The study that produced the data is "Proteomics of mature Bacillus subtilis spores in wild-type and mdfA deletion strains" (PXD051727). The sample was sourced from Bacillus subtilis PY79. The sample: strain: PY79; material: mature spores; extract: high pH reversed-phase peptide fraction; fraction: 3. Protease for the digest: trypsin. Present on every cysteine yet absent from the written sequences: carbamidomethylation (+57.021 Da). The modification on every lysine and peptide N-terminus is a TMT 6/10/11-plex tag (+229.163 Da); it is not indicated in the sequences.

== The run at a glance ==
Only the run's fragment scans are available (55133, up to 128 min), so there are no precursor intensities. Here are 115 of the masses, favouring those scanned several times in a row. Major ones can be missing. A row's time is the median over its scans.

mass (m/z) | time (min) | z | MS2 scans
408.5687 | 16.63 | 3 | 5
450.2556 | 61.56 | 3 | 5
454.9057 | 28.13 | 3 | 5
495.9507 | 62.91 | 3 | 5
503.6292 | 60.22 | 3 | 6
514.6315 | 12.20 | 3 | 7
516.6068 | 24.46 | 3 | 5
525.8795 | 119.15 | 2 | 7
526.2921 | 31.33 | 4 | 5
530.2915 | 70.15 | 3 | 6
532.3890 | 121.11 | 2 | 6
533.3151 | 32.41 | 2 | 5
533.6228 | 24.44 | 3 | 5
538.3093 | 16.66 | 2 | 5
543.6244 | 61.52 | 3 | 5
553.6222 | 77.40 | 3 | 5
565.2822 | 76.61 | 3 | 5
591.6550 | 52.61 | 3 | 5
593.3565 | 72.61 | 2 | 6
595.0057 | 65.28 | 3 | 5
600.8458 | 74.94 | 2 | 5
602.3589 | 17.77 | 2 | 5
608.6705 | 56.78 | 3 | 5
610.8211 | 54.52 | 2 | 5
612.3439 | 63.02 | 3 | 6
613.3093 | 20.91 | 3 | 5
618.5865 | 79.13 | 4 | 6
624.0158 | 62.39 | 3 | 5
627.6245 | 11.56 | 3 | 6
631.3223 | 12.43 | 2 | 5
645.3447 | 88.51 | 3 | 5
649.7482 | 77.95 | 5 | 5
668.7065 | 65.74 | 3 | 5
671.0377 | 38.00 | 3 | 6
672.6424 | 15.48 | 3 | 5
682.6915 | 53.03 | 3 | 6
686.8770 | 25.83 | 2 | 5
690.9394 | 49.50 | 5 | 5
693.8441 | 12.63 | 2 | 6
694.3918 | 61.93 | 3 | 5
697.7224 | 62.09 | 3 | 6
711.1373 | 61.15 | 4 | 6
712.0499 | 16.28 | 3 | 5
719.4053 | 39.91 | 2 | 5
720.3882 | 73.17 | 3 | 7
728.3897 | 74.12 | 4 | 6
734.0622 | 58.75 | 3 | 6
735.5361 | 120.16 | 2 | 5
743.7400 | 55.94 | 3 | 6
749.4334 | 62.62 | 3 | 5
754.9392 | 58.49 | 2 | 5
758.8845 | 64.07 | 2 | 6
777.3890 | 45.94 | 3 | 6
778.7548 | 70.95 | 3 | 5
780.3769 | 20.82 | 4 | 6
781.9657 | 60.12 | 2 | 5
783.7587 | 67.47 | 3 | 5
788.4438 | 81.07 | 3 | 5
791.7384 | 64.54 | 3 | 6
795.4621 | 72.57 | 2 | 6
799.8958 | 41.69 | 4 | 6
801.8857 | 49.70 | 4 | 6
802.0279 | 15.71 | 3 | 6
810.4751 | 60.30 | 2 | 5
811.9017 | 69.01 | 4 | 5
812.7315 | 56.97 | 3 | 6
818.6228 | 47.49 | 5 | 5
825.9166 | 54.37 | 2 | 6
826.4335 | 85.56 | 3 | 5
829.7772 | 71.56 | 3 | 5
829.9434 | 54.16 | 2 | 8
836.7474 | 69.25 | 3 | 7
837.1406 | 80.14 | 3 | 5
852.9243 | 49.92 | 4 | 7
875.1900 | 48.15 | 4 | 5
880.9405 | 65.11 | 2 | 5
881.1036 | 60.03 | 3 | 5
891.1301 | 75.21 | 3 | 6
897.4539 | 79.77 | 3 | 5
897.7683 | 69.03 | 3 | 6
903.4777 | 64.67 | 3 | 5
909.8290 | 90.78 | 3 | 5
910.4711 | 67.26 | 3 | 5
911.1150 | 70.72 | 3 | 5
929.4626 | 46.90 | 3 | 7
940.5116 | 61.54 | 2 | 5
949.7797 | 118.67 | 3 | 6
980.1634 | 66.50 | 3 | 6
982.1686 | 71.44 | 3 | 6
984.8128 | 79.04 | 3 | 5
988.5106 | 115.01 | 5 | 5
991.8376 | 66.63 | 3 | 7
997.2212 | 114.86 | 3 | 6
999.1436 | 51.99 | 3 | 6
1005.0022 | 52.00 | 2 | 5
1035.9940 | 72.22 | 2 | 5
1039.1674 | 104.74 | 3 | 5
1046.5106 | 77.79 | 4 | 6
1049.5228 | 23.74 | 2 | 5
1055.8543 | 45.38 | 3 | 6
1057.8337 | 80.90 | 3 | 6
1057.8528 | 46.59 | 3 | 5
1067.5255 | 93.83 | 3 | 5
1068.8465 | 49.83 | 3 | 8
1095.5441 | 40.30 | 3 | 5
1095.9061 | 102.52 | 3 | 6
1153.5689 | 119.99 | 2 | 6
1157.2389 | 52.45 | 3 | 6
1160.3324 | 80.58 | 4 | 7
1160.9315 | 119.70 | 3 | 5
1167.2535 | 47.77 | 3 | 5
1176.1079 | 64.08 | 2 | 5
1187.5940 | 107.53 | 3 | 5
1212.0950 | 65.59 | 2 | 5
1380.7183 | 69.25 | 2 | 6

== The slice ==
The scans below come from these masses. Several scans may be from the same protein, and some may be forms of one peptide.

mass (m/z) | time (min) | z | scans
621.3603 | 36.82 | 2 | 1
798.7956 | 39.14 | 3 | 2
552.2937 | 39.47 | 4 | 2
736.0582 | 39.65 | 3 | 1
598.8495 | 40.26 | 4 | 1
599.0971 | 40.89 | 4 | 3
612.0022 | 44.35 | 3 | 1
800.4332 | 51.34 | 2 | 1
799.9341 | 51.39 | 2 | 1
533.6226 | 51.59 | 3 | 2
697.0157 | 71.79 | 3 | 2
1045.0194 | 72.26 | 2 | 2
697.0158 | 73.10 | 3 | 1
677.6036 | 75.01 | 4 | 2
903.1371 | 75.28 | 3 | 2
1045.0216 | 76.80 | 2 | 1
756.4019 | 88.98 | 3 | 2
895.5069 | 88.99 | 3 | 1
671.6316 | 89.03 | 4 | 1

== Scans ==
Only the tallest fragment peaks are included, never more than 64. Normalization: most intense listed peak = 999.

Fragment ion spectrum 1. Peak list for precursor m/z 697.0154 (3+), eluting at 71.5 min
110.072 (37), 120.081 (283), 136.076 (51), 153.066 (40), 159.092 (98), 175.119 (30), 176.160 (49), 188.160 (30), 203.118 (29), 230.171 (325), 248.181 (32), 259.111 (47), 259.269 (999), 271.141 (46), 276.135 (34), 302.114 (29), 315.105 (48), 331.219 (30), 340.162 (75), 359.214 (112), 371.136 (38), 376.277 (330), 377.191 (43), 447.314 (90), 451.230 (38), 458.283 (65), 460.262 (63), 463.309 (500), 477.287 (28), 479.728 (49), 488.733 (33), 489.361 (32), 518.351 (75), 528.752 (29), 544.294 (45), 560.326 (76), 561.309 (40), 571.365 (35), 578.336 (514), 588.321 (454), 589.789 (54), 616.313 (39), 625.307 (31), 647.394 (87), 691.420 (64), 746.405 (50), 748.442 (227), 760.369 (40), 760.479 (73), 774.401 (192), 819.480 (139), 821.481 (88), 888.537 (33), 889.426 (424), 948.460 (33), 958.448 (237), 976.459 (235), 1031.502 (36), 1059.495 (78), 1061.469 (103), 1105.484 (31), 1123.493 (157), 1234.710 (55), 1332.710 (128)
Peak annotations: {"120.081": "imm F", "159.092": "imm W", "230.171": "cleaved tag", "276.135": "internal FAG", "302.114": "internal WD", "331.219": "a1", "359.214": "b1", "376.277": "y1", "460.262": "b2", "463.309": "y2", "560.326": "a3", "561.309": "y3-NH3", "578.336": "y3", "588.321": "b3", "691.420": "y4", "746.405": "a4", "748.442": "y5", "774.401": "b4", "819.480": "y6", "889.426": "b5", "948.460": "a6", "958.448": "b6-H2O", "976.459": "b6", "1059.495": "b7-CH4SO", "1105.484": "b7-H2O", "1123.493": "b7"}
Interpretation: ETQWDSM(+15.99)FAGLN(+0.98)SK
Conf.: near certain
Runners-up: n/a
Source protein: L-cystine-binding protein TcyA (tcyA, P42199)

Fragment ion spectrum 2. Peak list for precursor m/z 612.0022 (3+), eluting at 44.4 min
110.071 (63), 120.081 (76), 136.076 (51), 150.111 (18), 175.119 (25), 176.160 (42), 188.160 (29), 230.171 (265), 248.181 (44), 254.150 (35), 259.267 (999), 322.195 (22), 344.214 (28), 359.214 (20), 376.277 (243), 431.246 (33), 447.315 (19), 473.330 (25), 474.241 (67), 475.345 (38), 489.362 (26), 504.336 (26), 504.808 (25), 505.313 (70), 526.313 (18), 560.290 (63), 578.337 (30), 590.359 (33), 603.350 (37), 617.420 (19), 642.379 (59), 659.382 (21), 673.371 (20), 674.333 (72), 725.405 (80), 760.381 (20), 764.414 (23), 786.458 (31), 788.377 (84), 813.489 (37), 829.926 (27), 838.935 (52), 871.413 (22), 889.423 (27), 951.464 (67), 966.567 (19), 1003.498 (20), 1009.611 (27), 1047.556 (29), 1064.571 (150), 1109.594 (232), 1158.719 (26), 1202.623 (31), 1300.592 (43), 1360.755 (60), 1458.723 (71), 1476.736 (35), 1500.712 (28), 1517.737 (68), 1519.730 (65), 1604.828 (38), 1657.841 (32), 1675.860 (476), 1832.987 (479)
Peak annotations: {"120.081": "imm F", "136.076": "imm Y", "230.171": "cleaved tag", "359.214": "b1", "376.277": "y1", "474.241": "b2", "578.337": "y3", "725.405": "y4", "813.489": "b3-H2O", "1003.498": "y6", "1109.594": "b5", "1360.755": "y7", "1458.723": "b8"}
Interpretation: EDKYDFSDK
Conf.: near certain
Runners-up: n/a
Source protein: L-cystine-binding protein TcyA (tcyA, P42199)

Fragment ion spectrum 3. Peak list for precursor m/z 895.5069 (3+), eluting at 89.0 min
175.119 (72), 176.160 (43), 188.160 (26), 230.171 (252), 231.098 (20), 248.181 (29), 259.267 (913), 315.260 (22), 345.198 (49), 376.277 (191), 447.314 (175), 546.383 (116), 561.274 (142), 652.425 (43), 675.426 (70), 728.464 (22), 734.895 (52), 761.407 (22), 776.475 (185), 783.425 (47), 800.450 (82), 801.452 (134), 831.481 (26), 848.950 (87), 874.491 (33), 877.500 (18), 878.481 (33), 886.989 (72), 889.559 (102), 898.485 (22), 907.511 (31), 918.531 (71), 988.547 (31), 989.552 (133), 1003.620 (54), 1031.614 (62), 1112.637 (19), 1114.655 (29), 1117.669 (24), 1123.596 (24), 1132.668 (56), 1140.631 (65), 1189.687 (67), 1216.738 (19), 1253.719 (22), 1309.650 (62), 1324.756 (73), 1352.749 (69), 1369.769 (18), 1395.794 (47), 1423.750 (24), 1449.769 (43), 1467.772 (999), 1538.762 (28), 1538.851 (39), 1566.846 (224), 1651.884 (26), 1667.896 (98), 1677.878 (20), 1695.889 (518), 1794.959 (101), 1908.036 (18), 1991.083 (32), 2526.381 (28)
Peak annotations: {"230.171": "cleaved tag", "231.098": "internal TE", "345.198": "b1", "376.277": "y1", "447.314": "y2", "546.383": "y3", "561.274": "b3", "675.426": "y4", "776.475": "y5", "874.491": "y14-H2O²⁺", "889.559": "y6", "918.531": "b4", "1003.620": "a5", "1031.614": "b5", "1114.655": "b6-H2O", "1117.669": "y8", "1132.668": "b6", "1189.687": "b7", "1216.738": "y9", "1324.756": "a8", "1352.749": "b8", "1449.769": "b9-H2O", "1467.772": "b9", "1538.851": "a10", "1566.846": "b10", "1667.896": "a11", "1677.878": "b11-H2O", "1695.889": "b11", "1794.959": "b12", "1908.036": "b13", "1991.083": "b14-H2O"}
Interpretation: DTDKLTGYDVEVITEVAK isolated at M+1
Conf.: near certain
Runners-up: n/a
Source protein: L-cystine-binding protein TcyA (tcyA, P42199)

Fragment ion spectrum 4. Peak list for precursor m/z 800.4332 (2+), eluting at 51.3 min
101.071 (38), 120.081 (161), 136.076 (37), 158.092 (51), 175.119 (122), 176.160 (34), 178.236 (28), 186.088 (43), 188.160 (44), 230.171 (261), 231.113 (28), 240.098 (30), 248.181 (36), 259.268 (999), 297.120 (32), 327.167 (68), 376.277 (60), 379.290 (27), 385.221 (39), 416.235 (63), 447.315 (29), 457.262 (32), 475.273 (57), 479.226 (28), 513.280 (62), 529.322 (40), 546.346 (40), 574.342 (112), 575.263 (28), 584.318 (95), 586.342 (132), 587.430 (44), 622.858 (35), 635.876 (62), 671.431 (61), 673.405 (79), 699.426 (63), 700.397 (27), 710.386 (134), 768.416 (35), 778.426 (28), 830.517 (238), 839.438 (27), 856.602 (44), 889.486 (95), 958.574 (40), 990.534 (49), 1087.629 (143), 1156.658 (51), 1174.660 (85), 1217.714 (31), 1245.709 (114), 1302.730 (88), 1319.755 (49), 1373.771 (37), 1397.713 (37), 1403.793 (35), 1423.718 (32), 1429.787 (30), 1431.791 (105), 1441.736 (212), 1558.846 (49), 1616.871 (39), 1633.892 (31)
Peak annotations: {"136.076": "imm Y", "158.092": "y1-NH3", "175.119": "y1", "230.171": "cleaved tag", "457.262": "b3-H2O", "475.273": "b3", "479.226": "y4-NH3", "546.346": "a4", "574.342": "b4", "673.405": "b5", "710.386": "y6", "889.486": "b7", "990.534": "b8"}
Interpretation: GTSVVTDTIYSAR isolated at M+1
Conf.: near certain
Runners-up: n/a
Source protein: UDP-N-acetylglucosamine 1-carboxyvinyltransferase 2 (murAB, P19670)

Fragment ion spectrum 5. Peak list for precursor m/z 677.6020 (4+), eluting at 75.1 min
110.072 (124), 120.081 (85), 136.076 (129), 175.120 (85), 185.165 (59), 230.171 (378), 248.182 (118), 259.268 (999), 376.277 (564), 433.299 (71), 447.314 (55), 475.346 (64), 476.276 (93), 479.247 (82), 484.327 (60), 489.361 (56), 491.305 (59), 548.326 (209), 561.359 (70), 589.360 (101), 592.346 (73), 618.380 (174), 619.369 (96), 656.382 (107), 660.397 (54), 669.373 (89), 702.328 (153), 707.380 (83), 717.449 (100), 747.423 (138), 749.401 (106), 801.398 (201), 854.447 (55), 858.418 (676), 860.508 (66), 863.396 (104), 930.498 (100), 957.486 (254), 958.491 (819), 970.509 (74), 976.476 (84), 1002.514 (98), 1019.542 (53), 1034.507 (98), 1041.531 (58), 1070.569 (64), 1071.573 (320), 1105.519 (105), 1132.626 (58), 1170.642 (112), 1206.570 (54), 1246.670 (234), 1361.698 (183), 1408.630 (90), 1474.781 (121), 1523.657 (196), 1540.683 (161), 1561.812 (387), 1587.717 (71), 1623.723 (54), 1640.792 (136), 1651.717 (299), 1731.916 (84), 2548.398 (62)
Peak annotations: {"110.072": "imm H", "136.076": "imm Y", "230.171": "cleaved tag", "376.277": "y1", "561.359": "y3", "618.380": "y4", "717.449": "y5", "863.396": "b5", "976.476": "b6", "1041.531": "b7-CH4SO", "1105.519": "b7", "1206.570": "b8", "1408.630": "b10", "1523.657": "b11", "1587.717": "b12-CH4SO", "1623.723": "a12", "1651.717": "b12"}
Interpretation: EM(+15.99)GYHIETSDDQLLIVGGQK
Conf.: very likely
Runners-up: n/a
Source protein: UDP-N-acetylglucosamine 1-carboxyvinyltransferase 2 (murAB, P19670)
Further peaks fit a co-eluting peptide: M(+15.99)VIADDSGLSIDNLGGRPGVYSAR, 4+, precursor 677.85. Ions: y1 175.120, b2 476.276, b3 589.360, b4 660.397, y7 749.401, y10 1019.542, b8 1034.507, y11 1132.626, y12 1246.670, y13 1361.698, y14 1474.781, y15 1561.812, y17 1731.916

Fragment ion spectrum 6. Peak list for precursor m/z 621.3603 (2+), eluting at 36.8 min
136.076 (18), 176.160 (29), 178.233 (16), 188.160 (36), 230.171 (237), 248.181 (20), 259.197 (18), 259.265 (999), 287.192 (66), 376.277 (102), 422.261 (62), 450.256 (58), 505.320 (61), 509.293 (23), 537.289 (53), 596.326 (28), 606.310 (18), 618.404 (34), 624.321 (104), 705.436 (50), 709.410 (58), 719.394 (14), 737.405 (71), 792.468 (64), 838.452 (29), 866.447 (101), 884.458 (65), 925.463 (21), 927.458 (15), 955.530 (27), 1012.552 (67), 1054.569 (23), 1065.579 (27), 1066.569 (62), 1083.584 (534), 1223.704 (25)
Peak annotations: {"136.076": "imm Y", "230.171": "cleaved tag", "259.197": "a1", "287.192": "b1", "376.277": "y1", "422.261": "a2", "450.256": "b2", "505.320": "y2", "509.293": "a3", "537.289": "b3", "596.326": "a4", "606.310": "b4-H2O", "618.404": "y3", "624.321": "b4", "705.436": "y4", "709.410": "a5", "719.394": "b5-H2O", "737.405": "b5", "792.468": "y5", "838.452": "a6", "866.447": "b6", "955.530": "y6"}
Interpretation: GYSSLEK
Conf.: near certain
Runners-up: n/a
Source protein: UDP-N-acetylglucosamine 1-carboxyvinyltransferase 2 (murAB, P19670)

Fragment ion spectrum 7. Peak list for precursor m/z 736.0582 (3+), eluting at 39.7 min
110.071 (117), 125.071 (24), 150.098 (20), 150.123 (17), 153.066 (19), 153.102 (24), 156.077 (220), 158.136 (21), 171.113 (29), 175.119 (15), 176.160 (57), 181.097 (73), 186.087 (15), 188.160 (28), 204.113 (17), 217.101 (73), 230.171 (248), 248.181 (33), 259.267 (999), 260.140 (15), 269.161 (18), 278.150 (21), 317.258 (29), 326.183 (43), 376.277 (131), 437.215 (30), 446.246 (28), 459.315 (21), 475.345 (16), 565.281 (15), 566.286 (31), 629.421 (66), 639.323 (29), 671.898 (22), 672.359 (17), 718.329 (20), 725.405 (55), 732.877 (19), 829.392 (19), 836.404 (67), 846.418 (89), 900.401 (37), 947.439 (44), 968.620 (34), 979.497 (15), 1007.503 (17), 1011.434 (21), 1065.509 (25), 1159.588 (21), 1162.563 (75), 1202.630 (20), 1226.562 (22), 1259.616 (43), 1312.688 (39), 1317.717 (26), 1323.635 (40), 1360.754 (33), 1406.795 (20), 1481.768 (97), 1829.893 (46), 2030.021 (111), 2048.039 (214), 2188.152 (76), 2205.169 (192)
Against scan 2, the neutral mass is about 372.17 Da heavier. Recurring here: that scan's y1, y4 and y7. Moved by the same mass: scan 2's b2 to 846.418 (b5 here), b5 to 1481.768 (b8 here).
Peak annotations: {"230.171": "cleaved tag", "376.277": "y1", "446.246": "b2", "725.405": "y4", "732.877": "b8-NH3²⁺", "829.392": "b5-NH3", "846.418": "b5", "1360.754": "y7", "1481.768": "b8"}
Interpretation: TDREDKYDFSDK
Conf.: very likely
Runners-up: n/a
Source protein: L-cystine-binding protein TcyA (tcyA, P42199)

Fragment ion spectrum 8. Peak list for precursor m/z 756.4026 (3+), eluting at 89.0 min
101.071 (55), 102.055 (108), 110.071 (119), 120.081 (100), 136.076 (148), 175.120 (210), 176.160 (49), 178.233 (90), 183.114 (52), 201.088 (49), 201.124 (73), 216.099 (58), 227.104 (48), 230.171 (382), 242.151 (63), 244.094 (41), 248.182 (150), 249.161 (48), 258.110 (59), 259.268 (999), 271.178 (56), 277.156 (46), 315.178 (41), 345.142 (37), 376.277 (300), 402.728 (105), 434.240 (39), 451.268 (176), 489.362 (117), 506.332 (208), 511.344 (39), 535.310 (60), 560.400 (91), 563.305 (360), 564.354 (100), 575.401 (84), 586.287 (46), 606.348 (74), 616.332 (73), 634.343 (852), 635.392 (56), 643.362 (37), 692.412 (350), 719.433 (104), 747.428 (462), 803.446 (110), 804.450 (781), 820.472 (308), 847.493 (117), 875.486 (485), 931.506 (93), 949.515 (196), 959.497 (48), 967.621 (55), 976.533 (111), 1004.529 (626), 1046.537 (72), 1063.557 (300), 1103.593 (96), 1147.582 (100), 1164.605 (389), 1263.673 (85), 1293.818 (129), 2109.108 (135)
Peak annotations: {"101.071": "imm Q", "102.055": "imm E", "120.081": "imm F", "136.076": "imm Y", "175.120": "y1", "183.114": "internal VT-H2O", "201.088": "internal EA", "201.124": "internal VT", "216.099": "internal TN", "230.171": "cleaved tag", "242.151": "internal ALG", "244.094": "internal NE", "249.161": "internal IY-CO", "258.110": "internal EQ", "271.178": "y2-NH3", "277.156": "internal IY", "345.142": "internal TNE", "434.240": "y3-NH3", "451.268": "y3", "535.310": "a3", "563.305": "b3", "564.354": "y4", "606.348": "a4", "616.332": "b4-H2O", "634.343": "b4", "635.392": "y5", "692.412": "y6", "719.433": "a5", "747.428": "b5", "803.446": "y7-NH3", "804.450": "b6", "820.472": "y7", "847.493": "a7", "875.486": "b7", "931.506": "y8-H2O", "949.515": "y8", "976.533": "a8", "1004.529": "b8", "1046.537": "y9-NH3", "1063.557": "y9", "1103.593": "b9", "1147.582": "y10-NH3", "1164.605": "y10", "1263.673": "y11"}
Interpretation: GFEALGAEVTNEQGAIYLR
Conf.: near certain
Runners-up: n/a
Source protein: UDP-N-acetylglucosamine 1-carboxyvinyltransferase 2 (murAB, P19670)

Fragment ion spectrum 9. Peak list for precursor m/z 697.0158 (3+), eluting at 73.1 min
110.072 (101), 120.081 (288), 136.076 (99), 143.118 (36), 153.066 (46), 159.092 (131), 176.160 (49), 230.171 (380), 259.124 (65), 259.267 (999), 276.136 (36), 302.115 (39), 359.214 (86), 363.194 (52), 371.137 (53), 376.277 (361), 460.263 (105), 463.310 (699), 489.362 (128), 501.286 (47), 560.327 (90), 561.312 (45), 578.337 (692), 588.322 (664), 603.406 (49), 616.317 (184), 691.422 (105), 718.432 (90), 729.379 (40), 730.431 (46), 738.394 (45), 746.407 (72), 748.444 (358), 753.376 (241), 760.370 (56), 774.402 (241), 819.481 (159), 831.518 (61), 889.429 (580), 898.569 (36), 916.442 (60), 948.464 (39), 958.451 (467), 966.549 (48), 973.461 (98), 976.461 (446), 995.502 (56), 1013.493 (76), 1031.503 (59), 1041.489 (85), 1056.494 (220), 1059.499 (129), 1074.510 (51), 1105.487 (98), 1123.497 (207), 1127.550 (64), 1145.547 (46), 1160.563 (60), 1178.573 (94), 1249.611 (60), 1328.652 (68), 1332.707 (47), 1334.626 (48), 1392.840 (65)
The same precursor as scan 1, but 2 min later. Recurring here: that scan's b6, b7, y1, y2, y3, y4, y5 and y6.
Peak annotations: {"120.081": "imm F", "159.092": "imm W", "230.171": "cleaved tag", "276.136": "internal FAG", "302.115": "internal WD", "359.214": "b1", "376.277": "y1", "460.263": "b2", "463.310": "y2", "560.327": "a3", "561.312": "y3-NH3", "578.337": "y3", "588.322": "b3", "691.422": "y4", "730.431": "y5-H2O", "746.407": "a4", "748.444": "y5", "774.402": "b4", "819.481": "y6", "889.429": "b5", "948.464": "a6", "958.451": "b6-H2O", "966.549": "y7", "976.461": "b6", "1059.499": "b7-CH4SO", "1105.487": "b7-H2O", "1123.497": "b7", "1334.626": "b10-CH4SO"}
Interpretation: ETQWDSM(+15.99)FAGLN(+0.98)SK
Conf.: near certain
Runners-up: n/a
Source protein: L-cystine-binding protein TcyA (tcyA, P42199)

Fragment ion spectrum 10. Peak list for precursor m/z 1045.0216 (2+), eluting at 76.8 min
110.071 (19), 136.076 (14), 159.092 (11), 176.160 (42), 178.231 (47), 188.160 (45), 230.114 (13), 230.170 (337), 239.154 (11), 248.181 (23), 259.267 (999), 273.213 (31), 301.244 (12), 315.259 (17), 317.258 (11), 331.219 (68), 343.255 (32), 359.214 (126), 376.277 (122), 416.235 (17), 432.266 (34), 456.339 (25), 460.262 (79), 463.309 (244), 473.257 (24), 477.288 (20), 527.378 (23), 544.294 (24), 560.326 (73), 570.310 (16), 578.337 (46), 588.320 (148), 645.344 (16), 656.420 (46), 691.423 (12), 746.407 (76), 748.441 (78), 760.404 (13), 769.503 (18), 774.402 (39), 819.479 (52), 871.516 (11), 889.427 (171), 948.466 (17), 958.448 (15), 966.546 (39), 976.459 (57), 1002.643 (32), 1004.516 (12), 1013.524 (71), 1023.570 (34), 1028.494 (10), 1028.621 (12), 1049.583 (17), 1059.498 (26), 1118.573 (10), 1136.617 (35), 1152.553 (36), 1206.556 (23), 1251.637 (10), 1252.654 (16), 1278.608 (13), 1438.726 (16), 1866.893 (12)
The same neutral mass as scan 9, at another charge, but 4 min later. Recurring here: scan 9's b6, y1, y2, y3, y4, y5, y6 and y7.
Peak annotations: {"159.092": "imm W", "230.170": "cleaved tag", "331.219": "a1", "359.214": "b1", "376.277": "y1", "432.266": "a2", "460.262": "b2", "463.309": "y2", "560.326": "a3", "570.310": "b3-H2O", "578.337": "y3", "588.320": "b3", "691.423": "y4", "746.407": "a4", "748.441": "y5", "774.402": "b4", "819.479": "y6", "889.427": "b5", "948.466": "a6", "958.448": "b6-H2O", "966.546": "y7", "976.459": "b6", "1049.583": "y8-CH4SO", "1059.498": "b7-CH4SO", "1136.617": "y9-CH4SO", "1251.637": "y10-CH4SO"}
Interpretation: ETQWDSM(+15.99)FAGLN(+0.98)SK
Conf.: near certain
Runners-up: n/a
Source protein: L-cystine-binding protein TcyA (tcyA, P42199)

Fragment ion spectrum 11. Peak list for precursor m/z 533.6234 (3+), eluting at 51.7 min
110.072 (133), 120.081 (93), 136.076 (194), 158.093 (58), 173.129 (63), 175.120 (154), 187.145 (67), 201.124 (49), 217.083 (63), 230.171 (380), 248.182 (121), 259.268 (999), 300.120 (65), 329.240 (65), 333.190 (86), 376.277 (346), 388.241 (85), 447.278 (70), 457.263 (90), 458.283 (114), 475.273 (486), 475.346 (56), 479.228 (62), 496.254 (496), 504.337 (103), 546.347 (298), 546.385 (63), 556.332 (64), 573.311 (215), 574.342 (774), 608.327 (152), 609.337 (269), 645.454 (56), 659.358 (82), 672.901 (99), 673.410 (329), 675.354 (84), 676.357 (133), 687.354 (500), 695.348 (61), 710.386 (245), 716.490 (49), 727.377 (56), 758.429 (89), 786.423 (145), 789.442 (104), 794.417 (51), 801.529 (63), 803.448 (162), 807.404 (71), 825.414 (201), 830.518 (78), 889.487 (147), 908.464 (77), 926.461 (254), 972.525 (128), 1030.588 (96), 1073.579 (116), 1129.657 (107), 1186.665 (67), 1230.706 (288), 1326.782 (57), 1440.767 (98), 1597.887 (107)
Peak annotations: {"136.076": "imm Y", "158.093": "y1-NH3", "173.129": "internal VT-CO", "175.120": "y1", "201.124": "internal VT", "217.083": "internal TD", "230.171": "cleaved tag", "333.190": "y3", "388.241": "b2", "447.278": "a3", "457.263": "b3-H2O", "475.273": "b3", "479.228": "y4-NH3", "496.254": "y4", "546.347": "a4", "556.332": "b4-H2O", "574.342": "b4", "609.337": "y5", "673.410": "b5", "710.386": "y6", "807.404": "y7-H2O", "825.414": "y7", "889.487": "b7", "926.461": "y8", "972.525": "b8-H2O"}
Interpretation: GTSVVTDTIYSAR
Conf.: near certain
Runners-up: n/a
Source protein: UDP-N-acetylglucosamine 1-carboxyvinyltransferase 2 (murAB, P19670)
Further peaks fit a co-eluting peptide: VEDNVLTVARPSDQK, 4+, precursor 533.05. Ions: y1 376.277, b2 458.283, y2 504.337, b3 573.311, b4 687.354, b5 786.423, y5 803.448, y7 1030.588, y8 1129.657, y9 1230.706

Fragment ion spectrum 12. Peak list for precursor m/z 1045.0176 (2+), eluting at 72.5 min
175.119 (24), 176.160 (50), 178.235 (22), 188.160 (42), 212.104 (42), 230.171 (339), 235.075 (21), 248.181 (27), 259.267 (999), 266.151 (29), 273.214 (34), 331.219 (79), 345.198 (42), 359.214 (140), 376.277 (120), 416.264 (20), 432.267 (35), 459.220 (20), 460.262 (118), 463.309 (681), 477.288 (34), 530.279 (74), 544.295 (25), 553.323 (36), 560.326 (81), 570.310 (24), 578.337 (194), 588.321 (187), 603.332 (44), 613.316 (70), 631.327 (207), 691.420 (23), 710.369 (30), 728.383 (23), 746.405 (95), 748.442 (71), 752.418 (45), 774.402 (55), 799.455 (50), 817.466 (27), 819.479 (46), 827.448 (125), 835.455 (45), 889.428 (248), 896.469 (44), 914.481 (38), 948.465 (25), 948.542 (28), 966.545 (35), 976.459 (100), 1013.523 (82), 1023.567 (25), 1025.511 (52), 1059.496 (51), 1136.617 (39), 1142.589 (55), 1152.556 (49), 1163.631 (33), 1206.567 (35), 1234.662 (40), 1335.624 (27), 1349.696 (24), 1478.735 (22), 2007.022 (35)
Same neutral mass as scan 1, in a different charge state. Recurring here: scan 1's b5, b6, y1, y2, y3, y4, y5 and y6.
Peak annotations: {"230.171": "cleaved tag", "235.075": "internal SM(+15.99)", "331.219": "a1", "359.214": "b1", "376.277": "y1", "432.267": "a2", "460.262": "b2", "463.309": "y2", "560.326": "a3", "570.310": "b3-H2O", "578.337": "y3", "588.321": "b3", "691.420": "y4", "746.405": "a4", "748.442": "y5", "774.402": "b4", "819.479": "y6", "889.428": "b5", "948.465": "a6", "948.542": "y7-H2O", "966.545": "y7", "976.459": "b6", "1059.496": "b7-CH4SO", "1136.617": "y9-CH4SO", "1206.567": "b8-CH4SO"}
Interpretation: ETQWDSM(+15.99)FAGLN(+0.98)SK
Conf.: near certain
Runners-up: n/a
Source protein: L-cystine-binding protein TcyA (tcyA, P42199)

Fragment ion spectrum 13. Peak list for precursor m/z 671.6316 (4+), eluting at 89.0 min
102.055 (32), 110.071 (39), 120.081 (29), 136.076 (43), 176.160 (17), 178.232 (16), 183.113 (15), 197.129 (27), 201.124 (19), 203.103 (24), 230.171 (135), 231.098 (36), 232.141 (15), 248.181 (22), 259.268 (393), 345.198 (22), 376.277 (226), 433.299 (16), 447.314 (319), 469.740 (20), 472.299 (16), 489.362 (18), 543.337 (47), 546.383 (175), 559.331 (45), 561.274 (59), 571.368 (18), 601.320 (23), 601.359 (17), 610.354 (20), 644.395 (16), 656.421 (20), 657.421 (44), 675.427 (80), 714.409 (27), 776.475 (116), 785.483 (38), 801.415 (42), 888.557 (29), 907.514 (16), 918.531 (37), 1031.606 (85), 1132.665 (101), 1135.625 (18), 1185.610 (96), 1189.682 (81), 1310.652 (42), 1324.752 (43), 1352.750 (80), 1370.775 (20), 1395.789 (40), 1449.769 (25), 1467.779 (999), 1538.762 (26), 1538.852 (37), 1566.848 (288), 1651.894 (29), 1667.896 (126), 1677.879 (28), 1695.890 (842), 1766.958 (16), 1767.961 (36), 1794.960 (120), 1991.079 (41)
Peak annotations: {"102.055": "imm E", "136.076": "imm Y", "203.103": "internal TE-CO", "230.171": "cleaved tag", "231.098": "internal TE", "345.198": "b1", "376.277": "y1", "447.314": "y2", "546.383": "y3", "561.274": "b3", "657.421": "y4-H2O", "675.427": "y4", "776.475": "y5", "918.531": "b4", "1132.665": "b6", "1189.682": "b7", "1324.752": "a8", "1352.750": "b8", "1449.769": "b9-H2O", "1467.779": "b9", "1538.852": "a10", "1566.848": "b10", "1667.896": "a11", "1677.879": "b11-H2O", "1695.890": "b11", "1766.958": "a12", "1794.960": "b12", "1991.079": "b14-H2O"}
Interpretation: DTDKLTGYDVEVITEVAK
Conf.: near certain
Runners-up: n/a
Source protein: L-cystine-binding protein TcyA (tcyA, P42199)

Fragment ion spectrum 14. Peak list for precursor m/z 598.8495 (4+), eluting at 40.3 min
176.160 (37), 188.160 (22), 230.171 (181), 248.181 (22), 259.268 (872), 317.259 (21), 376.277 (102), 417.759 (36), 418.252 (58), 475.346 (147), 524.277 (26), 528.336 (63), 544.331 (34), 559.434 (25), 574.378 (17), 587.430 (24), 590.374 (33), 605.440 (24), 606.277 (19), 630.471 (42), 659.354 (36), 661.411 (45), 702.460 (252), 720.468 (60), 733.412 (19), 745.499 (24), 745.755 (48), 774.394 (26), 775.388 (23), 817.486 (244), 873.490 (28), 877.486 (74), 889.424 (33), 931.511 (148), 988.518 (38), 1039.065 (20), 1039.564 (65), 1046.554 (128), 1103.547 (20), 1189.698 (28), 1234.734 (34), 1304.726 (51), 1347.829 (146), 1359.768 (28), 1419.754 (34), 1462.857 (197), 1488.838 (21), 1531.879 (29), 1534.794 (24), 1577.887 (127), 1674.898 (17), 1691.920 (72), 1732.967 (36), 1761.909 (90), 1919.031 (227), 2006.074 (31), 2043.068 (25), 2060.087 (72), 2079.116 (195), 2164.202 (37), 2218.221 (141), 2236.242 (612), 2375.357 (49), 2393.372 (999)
Peak annotations: {"230.171": "cleaved tag", "376.277": "y1", "475.346": "y2", "559.434": "a1", "587.430": "b1", "590.374": "y3", "661.411": "y4", "702.460": "b2", "877.486": "y6", "1234.734": "y7", "1347.829": "y8", "1462.857": "y9"}
Interpretation: KDNNDIKSEADVK
Conf.: near certain
Runners-up: n/a
Source protein: L-cystine-binding protein TcyA (tcyA, P42199)

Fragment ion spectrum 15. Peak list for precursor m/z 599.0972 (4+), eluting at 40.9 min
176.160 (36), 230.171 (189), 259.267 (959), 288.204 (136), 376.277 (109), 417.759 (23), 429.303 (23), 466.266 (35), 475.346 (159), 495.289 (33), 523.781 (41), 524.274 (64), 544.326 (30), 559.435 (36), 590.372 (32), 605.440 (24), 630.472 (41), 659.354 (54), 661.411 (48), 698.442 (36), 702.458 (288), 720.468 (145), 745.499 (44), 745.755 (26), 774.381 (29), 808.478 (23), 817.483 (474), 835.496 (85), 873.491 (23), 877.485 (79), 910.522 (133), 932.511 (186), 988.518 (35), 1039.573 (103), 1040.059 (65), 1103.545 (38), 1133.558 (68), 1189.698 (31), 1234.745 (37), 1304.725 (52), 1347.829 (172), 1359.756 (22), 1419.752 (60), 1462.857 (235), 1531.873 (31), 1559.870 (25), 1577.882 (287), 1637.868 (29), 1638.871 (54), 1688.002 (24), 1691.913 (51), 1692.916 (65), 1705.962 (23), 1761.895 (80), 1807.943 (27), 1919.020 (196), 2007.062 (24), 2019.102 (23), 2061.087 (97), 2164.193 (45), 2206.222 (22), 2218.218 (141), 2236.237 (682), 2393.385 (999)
Against scan 14, the neutral mass is about 0.99 Da heavier. The peaks in common include that scan's y1, y2, y3, y4, y6, y7, y8 and y9.
Peak annotations: {"230.171": "cleaved tag", "376.277": "y1", "466.266": "b4²⁺", "475.346": "y2", "523.781": "b5²⁺", "559.435": "a1", "590.372": "y3", "661.411": "y4", "702.458": "b2", "817.483": "b3", "877.485": "y6", "1234.745": "y7", "1347.829": "y8", "1462.857": "y9", "1559.870": "y10-NH3", "1691.913": "y11", "1692.916": "y11 13C", "2393.385": "prec"}
Interpretation: KDN(+0.98)NDIKSEADVK
Conf.: very likely
Runners-up: KDNN(+0.98)DIKSEADVK (long shot)
The site of the modification is ambiguous.
Source protein: L-cystine-binding protein TcyA (tcyA, P42199)

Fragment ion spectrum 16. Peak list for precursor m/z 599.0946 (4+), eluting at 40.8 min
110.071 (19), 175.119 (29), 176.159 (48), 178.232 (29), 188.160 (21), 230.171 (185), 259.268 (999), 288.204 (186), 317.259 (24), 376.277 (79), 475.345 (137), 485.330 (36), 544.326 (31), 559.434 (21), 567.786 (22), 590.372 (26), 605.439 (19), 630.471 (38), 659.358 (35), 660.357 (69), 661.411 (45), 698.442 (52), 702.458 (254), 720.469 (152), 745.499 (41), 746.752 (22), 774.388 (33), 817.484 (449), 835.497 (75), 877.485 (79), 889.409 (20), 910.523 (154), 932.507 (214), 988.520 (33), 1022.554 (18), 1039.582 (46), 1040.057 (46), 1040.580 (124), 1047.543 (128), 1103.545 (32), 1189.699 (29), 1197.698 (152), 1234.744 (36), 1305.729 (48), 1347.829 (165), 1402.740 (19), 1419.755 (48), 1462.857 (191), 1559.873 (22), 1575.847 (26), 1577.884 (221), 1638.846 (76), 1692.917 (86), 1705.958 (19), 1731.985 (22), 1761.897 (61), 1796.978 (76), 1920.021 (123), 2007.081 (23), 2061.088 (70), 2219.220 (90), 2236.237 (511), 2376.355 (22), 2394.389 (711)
Same precursor as scan 15 and at about the same time. Recurring here: that scan's y1, y2, y3, y4, y6, y7, y8 and y9.
Peak annotations: {"230.171": "cleaved tag", "376.277": "y1", "475.345": "y2", "559.434": "a1", "590.372": "y3", "661.411": "y4", "702.458": "b2", "817.484": "b3", "877.485": "y6", "1234.744": "y7", "1347.829": "y8", "1462.857": "y9", "1559.873": "y10-NH3"}
Interpretation: KDN(+0.98)NDIKSEADVK
Conf.: very likely
Runners-up: n/a
Source protein: L-cystine-binding protein TcyA (tcyA, P42199)

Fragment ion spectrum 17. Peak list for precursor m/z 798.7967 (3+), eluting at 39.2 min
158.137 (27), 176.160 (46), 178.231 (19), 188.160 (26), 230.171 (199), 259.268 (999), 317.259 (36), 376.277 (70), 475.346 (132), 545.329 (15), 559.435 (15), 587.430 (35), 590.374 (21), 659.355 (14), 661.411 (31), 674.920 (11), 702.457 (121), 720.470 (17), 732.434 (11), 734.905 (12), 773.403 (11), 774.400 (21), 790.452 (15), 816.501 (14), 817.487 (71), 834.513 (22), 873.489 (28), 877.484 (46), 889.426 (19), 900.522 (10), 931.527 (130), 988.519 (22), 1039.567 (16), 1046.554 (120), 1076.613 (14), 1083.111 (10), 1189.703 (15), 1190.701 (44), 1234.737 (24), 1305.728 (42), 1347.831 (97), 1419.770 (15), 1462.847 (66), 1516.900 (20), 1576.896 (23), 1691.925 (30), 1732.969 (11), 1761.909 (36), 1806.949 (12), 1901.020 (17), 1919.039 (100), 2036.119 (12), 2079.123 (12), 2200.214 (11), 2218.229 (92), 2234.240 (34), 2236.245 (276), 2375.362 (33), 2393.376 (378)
Peak annotations: {"230.171": "cleaved tag", "376.277": "y1", "475.346": "y2", "559.435": "a1", "587.430": "b1", "590.374": "y3", "661.411": "y4", "702.457": "b2", "790.452": "y5", "817.487": "b3", "877.484": "y6", "931.527": "b4", "1046.554": "b5", "1234.737": "y7", "1347.831": "y8", "1462.847": "y9", "1516.900": "b7", "1576.896": "y10", "1691.925": "y11", "1732.969": "b9", "1806.949": "y12", "1901.020": "b11-H2O", "1919.039": "b11", "2393.376": "prec"}
Interpretation: KDN(+0.98)NDIKSEADVK isolated at M+1
Conf.: toss-up
Runners-up: KDNN(+0.98)DIKSEADVK isolated at M+1 (long shot)
Source protein: L-cystine-binding protein TcyA (tcyA, P42199)

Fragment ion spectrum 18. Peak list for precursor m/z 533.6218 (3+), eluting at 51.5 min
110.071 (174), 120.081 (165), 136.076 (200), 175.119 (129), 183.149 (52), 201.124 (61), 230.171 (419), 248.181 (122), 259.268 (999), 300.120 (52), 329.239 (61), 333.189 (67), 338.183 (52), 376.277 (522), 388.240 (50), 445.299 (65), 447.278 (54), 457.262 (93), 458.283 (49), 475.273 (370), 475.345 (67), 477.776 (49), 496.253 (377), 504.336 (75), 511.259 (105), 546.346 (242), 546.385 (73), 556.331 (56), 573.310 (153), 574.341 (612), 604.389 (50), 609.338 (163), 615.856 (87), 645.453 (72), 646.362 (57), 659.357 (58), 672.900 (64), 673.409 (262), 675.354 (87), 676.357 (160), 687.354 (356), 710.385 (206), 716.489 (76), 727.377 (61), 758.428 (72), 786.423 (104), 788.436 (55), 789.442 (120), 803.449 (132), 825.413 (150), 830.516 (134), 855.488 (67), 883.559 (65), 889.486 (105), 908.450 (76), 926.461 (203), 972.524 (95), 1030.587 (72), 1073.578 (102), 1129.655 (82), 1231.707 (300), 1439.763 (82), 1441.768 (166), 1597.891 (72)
The same precursor as scan 11 and at about the same time. The peaks in common include scan 11's b7, y1, y3, y4, y5, y6, y7 and y8.
Peak annotations: {"136.076": "imm Y", "175.119": "y1", "230.171": "cleaved tag", "333.189": "y3", "388.240": "b2", "447.278": "a3", "457.262": "b3-H2O", "475.273": "b3", "496.253": "y4", "546.346": "a4", "556.331": "b4-H2O", "574.341": "b4", "609.338": "y5", "673.409": "b5", "710.385": "y6", "825.413": "y7", "889.486": "b7", "908.450": "y8-H2O", "926.461": "y8", "972.524": "b8-H2O"}
Interpretation: GTSVVTDTIYSAR
Conf.: very likely
Runners-up: n/a
Source protein: UDP-N-acetylglucosamine 1-carboxyvinyltransferase 2 (murAB, P19670)

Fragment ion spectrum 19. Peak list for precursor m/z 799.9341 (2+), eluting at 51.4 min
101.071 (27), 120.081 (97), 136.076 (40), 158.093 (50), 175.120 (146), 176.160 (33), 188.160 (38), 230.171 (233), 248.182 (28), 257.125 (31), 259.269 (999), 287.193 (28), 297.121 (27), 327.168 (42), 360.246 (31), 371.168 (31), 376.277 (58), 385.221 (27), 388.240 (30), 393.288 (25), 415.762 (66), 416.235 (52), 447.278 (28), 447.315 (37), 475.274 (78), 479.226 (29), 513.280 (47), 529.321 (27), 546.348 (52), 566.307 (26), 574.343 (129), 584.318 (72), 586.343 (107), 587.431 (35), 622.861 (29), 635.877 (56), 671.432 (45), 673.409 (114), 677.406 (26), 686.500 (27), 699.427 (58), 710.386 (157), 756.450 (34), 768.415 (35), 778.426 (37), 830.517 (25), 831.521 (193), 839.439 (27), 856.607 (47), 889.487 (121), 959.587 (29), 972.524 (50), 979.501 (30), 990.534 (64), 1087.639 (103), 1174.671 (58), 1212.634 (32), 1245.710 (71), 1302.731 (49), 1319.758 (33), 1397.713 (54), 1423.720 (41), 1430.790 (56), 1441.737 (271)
The same neutral mass as scan 11, at another charge and at about the same time. Recurring here: scan 11's b2, b3, b4, b5, b7, y1 and y6.
Peak annotations: {"136.076": "imm Y", "158.093": "y1-NH3", "175.120": "y1", "230.171": "cleaved tag", "287.193": "b1", "360.246": "a2", "388.240": "b2", "447.278": "a3", "475.274": "b3", "479.226": "y4-NH3", "546.348": "a4", "574.343": "b4", "673.409": "b5", "710.386": "y6", "756.450": "b6-H2O", "889.487": "b7", "972.524": "b8-H2O", "990.534": "b8"}
Interpretation: GTSVVTDTIYSAR
Conf.: near certain
Runners-up: n/a
Source protein: UDP-N-acetylglucosamine 1-carboxyvinyltransferase 2 (murAB, P19670)

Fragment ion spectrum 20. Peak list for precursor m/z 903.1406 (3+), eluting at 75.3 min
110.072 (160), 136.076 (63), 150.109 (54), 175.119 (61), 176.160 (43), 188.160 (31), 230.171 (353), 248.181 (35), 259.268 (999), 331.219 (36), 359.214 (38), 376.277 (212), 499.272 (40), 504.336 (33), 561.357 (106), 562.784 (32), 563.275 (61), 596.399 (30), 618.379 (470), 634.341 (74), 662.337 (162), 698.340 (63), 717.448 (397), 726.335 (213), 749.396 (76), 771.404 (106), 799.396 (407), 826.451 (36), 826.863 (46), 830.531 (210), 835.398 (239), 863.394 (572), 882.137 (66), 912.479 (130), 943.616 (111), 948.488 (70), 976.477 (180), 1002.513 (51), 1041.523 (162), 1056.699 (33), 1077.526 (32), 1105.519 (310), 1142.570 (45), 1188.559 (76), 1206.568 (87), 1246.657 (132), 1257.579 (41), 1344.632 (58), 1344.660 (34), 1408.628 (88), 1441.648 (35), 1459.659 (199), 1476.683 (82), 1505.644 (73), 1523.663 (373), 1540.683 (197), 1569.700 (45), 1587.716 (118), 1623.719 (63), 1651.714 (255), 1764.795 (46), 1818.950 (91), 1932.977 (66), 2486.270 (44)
The same neutral mass as scan 5, at another charge and at about the same time. Shared peaks include that scan's b8, b10, b11, b12, y1, y3, y4 and y5.
Peak annotations: {"110.072": "imm H", "136.076": "imm Y", "230.171": "cleaved tag", "331.219": "a1", "359.214": "b1", "376.277": "y1", "499.272": "b3-CH4SO", "504.336": "y2", "561.357": "y3", "563.275": "b3", "618.379": "y4", "662.337": "b4-CH4SO", "698.340": "a4", "717.448": "y5", "726.335": "b4", "799.396": "b5-CH4SO", "830.531": "y6", "835.398": "a5", "863.394": "b5", "912.479": "b6-CH4SO", "943.616": "y7", "948.488": "a6", "976.477": "b6", "1041.523": "b7-CH4SO", "1056.699": "y8", "1077.526": "a7", "1105.519": "b7", "1142.570": "b8-CH4SO", "1188.559": "b8-H2O", "1206.568": "b8", "1344.632": "b10-CH4SO", "1408.628": "b10", "1459.659": "b11-CH4SO", "1505.644": "b11-H2O", "1523.663": "b11", "1587.716": "b12-CH4SO", "1623.719": "a12", "1651.714": "b12", "1764.795": "b13"}
Interpretation: EM(+15.99)GYHIETSDDQLLIVGGQK
Conf.: near certain
Runners-up: n/a
Source protein: UDP-N-acetylglucosamine 1-carboxyvinyltransferase 2 (murAB, P19670)

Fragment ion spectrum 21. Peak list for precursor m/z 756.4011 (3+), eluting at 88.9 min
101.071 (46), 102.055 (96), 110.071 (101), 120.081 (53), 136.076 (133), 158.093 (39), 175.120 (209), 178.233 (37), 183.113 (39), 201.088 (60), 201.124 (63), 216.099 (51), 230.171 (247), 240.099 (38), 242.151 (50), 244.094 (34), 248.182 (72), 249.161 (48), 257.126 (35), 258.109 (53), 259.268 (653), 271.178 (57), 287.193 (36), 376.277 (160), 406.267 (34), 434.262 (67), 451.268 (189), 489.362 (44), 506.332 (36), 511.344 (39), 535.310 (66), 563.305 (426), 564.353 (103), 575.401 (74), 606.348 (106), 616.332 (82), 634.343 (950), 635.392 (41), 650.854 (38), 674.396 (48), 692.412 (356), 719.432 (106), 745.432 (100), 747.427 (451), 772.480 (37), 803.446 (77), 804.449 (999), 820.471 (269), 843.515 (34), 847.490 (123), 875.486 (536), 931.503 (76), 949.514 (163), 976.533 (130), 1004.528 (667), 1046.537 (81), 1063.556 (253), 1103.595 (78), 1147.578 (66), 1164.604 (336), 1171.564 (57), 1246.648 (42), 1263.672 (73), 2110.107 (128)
Same precursor as scan 8 and at about the same time. Recurring here: scan 8's y4, y5, y6, y7, y8, y9, y10 and y11.
Peak annotations: {"101.071": "imm Q", "102.055": "imm E", "120.081": "imm F", "136.076": "imm Y", "158.093": "y1-NH3", "175.120": "y1", "183.113": "internal VT-H2O", "201.088": "internal EA", "201.124": "internal VT", "216.099": "internal TN", "230.171": "cleaved tag", "240.099": "internal EQ-H2O", "242.151": "internal ALG", "244.094": "internal NE", "257.126": "internal QGA", "258.109": "internal EQ", "271.178": "y2-NH3", "287.193": "b1", "406.267": "a2", "434.262": "b2", "451.268": "y3", "535.310": "a3", "563.305": "b3", "564.353": "y4", "606.348": "a4", "616.332": "b4-H2O", "634.343": "b4", "635.392": "y5", "692.412": "y6", "719.432": "a5", "747.427": "b5", "803.446": "y7-NH3", "804.449": "b6", "820.471": "y7", "847.490": "a7", "875.486": "b7", "931.503": "y8-H2O", "949.514": "y8", "976.533": "a8", "1004.528": "b8", "1046.537": "y9-NH3", "1063.556": "y9", "1103.595": "b9", "1147.578": "y10-NH3", "1164.604": "y10", "1246.648": "y11-NH3", "1263.672": "y11"}
Interpretation: GFEALGAEVTNEQGAIYLR
Conf.: near certain
Runners-up: n/a
Source protein: UDP-N-acetylglucosamine 1-carboxyvinyltransferase 2 (murAB, P19670)

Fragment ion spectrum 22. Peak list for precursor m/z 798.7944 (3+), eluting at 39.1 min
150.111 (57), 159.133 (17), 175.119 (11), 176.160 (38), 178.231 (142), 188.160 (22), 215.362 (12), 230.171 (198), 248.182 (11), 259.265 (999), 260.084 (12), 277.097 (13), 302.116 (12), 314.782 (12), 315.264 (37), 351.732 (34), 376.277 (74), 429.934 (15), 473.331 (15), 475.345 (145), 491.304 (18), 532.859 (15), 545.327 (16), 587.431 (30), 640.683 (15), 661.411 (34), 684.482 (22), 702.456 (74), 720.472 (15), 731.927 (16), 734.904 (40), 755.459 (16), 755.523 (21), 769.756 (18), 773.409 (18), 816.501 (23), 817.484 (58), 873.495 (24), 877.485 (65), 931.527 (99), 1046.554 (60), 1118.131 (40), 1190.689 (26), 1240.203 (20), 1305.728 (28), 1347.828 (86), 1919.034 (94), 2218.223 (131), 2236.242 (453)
Peak annotations: {"230.171": "cleaved tag", "351.732": "b2²⁺", "376.277": "y1", "475.345": "y2", "587.431": "b1", "661.411": "y4", "702.456": "b2", "731.927": "y9²⁺", "817.484": "b3", "877.485": "y6", "931.527": "b4", "1046.554": "b5", "1347.828": "y8", "1919.034": "b11"}
Interpretation: KDN(+0.98)NDIKSEADVK isolated at M+1
Conf.: toss-up
Runners-up: KDNN(+0.98)DIKSEADVK isolated at M+1 (long shot)
Source protein: L-cystine-binding protein TcyA (tcyA, P42199)

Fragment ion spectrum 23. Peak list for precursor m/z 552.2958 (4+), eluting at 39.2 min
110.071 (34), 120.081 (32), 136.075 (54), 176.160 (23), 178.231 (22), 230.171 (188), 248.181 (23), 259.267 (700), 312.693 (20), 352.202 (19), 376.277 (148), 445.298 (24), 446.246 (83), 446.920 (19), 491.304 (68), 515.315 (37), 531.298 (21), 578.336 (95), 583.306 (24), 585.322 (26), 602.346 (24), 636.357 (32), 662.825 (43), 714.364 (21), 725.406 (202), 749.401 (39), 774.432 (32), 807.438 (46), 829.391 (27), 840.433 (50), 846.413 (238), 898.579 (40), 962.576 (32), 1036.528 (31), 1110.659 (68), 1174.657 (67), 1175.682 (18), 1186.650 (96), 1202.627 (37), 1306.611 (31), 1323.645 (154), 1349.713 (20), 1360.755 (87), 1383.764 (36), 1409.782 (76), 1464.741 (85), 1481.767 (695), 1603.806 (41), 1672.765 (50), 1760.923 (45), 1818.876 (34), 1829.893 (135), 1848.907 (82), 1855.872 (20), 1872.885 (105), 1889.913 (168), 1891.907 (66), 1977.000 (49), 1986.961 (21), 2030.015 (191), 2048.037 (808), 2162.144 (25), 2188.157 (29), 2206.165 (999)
Same neutral mass as scan 7, at another charge and at about the same time. Shared peaks include scan 7's b2, b5, b8, y1, y4 and y7.
Peak annotations: {"120.081": "imm F", "136.075": "imm Y", "230.171": "cleaved tag", "376.277": "y1", "446.246": "b2", "491.304": "y2", "578.336": "y3", "585.322": "b3-NH3", "602.346": "b3", "636.357": "internal DKY", "714.364": "b4-NH3", "725.406": "y4", "829.391": "b5-NH3", "840.433": "y5", "846.413": "b5", "1186.650": "b6-NH3", "1349.713": "b7-NH3", "1360.755": "y7", "1464.741": "b8-NH3", "1481.767": "b8", "1760.923": "y10", "2206.165": "prec"}
Interpretation: TDREDKYDFSDK
Conf.: near certain
Runners-up: n/a
Source protein: L-cystine-binding protein TcyA (tcyA, P42199)

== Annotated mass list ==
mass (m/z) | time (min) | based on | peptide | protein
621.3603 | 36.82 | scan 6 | GYSSLEK | murAB
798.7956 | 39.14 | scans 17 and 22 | KDN(+0.98)NDIKSEADVK isolated at M+1 (uncertain) | tcyA
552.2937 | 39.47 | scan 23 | TDREDKYDFSDK | tcyA
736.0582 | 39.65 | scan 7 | TDREDKYDFSDK | tcyA
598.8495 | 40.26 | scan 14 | KDNNDIKSEADVK | tcyA
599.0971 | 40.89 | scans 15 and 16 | KDN(+0.98)NDIKSEADVK | tcyA
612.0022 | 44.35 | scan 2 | EDKYDFSDK | tcyA
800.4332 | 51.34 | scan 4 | GTSVVTDTIYSAR isolated at M+1 | murAB
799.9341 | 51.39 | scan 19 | GTSVVTDTIYSAR | murAB
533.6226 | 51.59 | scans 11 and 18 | GTSVVTDTIYSAR | murAB
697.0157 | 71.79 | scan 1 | ETQWDSM(+15.99)FAGLN(+0.98)SK | tcyA
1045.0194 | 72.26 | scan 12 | ETQWDSM(+15.99)FAGLN(+0.98)SK | tcyA
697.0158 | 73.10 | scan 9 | ETQWDSM(+15.99)FAGLN(+0.98)SK | tcyA
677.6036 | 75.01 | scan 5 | EM(+15.99)GYHIETSDDQLLIVGGQK | murAB
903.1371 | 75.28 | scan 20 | EM(+15.99)GYHIETSDDQLLIVGGQK | murAB
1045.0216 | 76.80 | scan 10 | ETQWDSM(+15.99)FAGLN(+0.98)SK | tcyA
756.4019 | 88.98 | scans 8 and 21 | GFEALGAEVTNEQGAIYLR | murAB
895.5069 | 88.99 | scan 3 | DTDKLTGYDVEVITEVAK isolated at M+1 | tcyA
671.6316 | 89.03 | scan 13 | DTDKLTGYDVEVITEVAK | tcyA

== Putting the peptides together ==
- Scans 1, 2, 3, 7, 9, 10, 12, 13, 14, 15, 16, 17, 22 and 23: 5 peptides of L-cystine-binding protein TcyA (tcyA, P42199). These scans cover residues 64-81, 91-104, 116-127 and 139-151 of its 268 residues.
- Scans 4, 5, 6, 8, 11, 18, 19, 20 and 21: 4 peptides of UDP-N-acetylglucosamine 1-carboxyvinyltransferase 2 (murAB, P19670). These scans cover residues 129-147, 268-287, 319-331 and 398-404 of its 429 residues.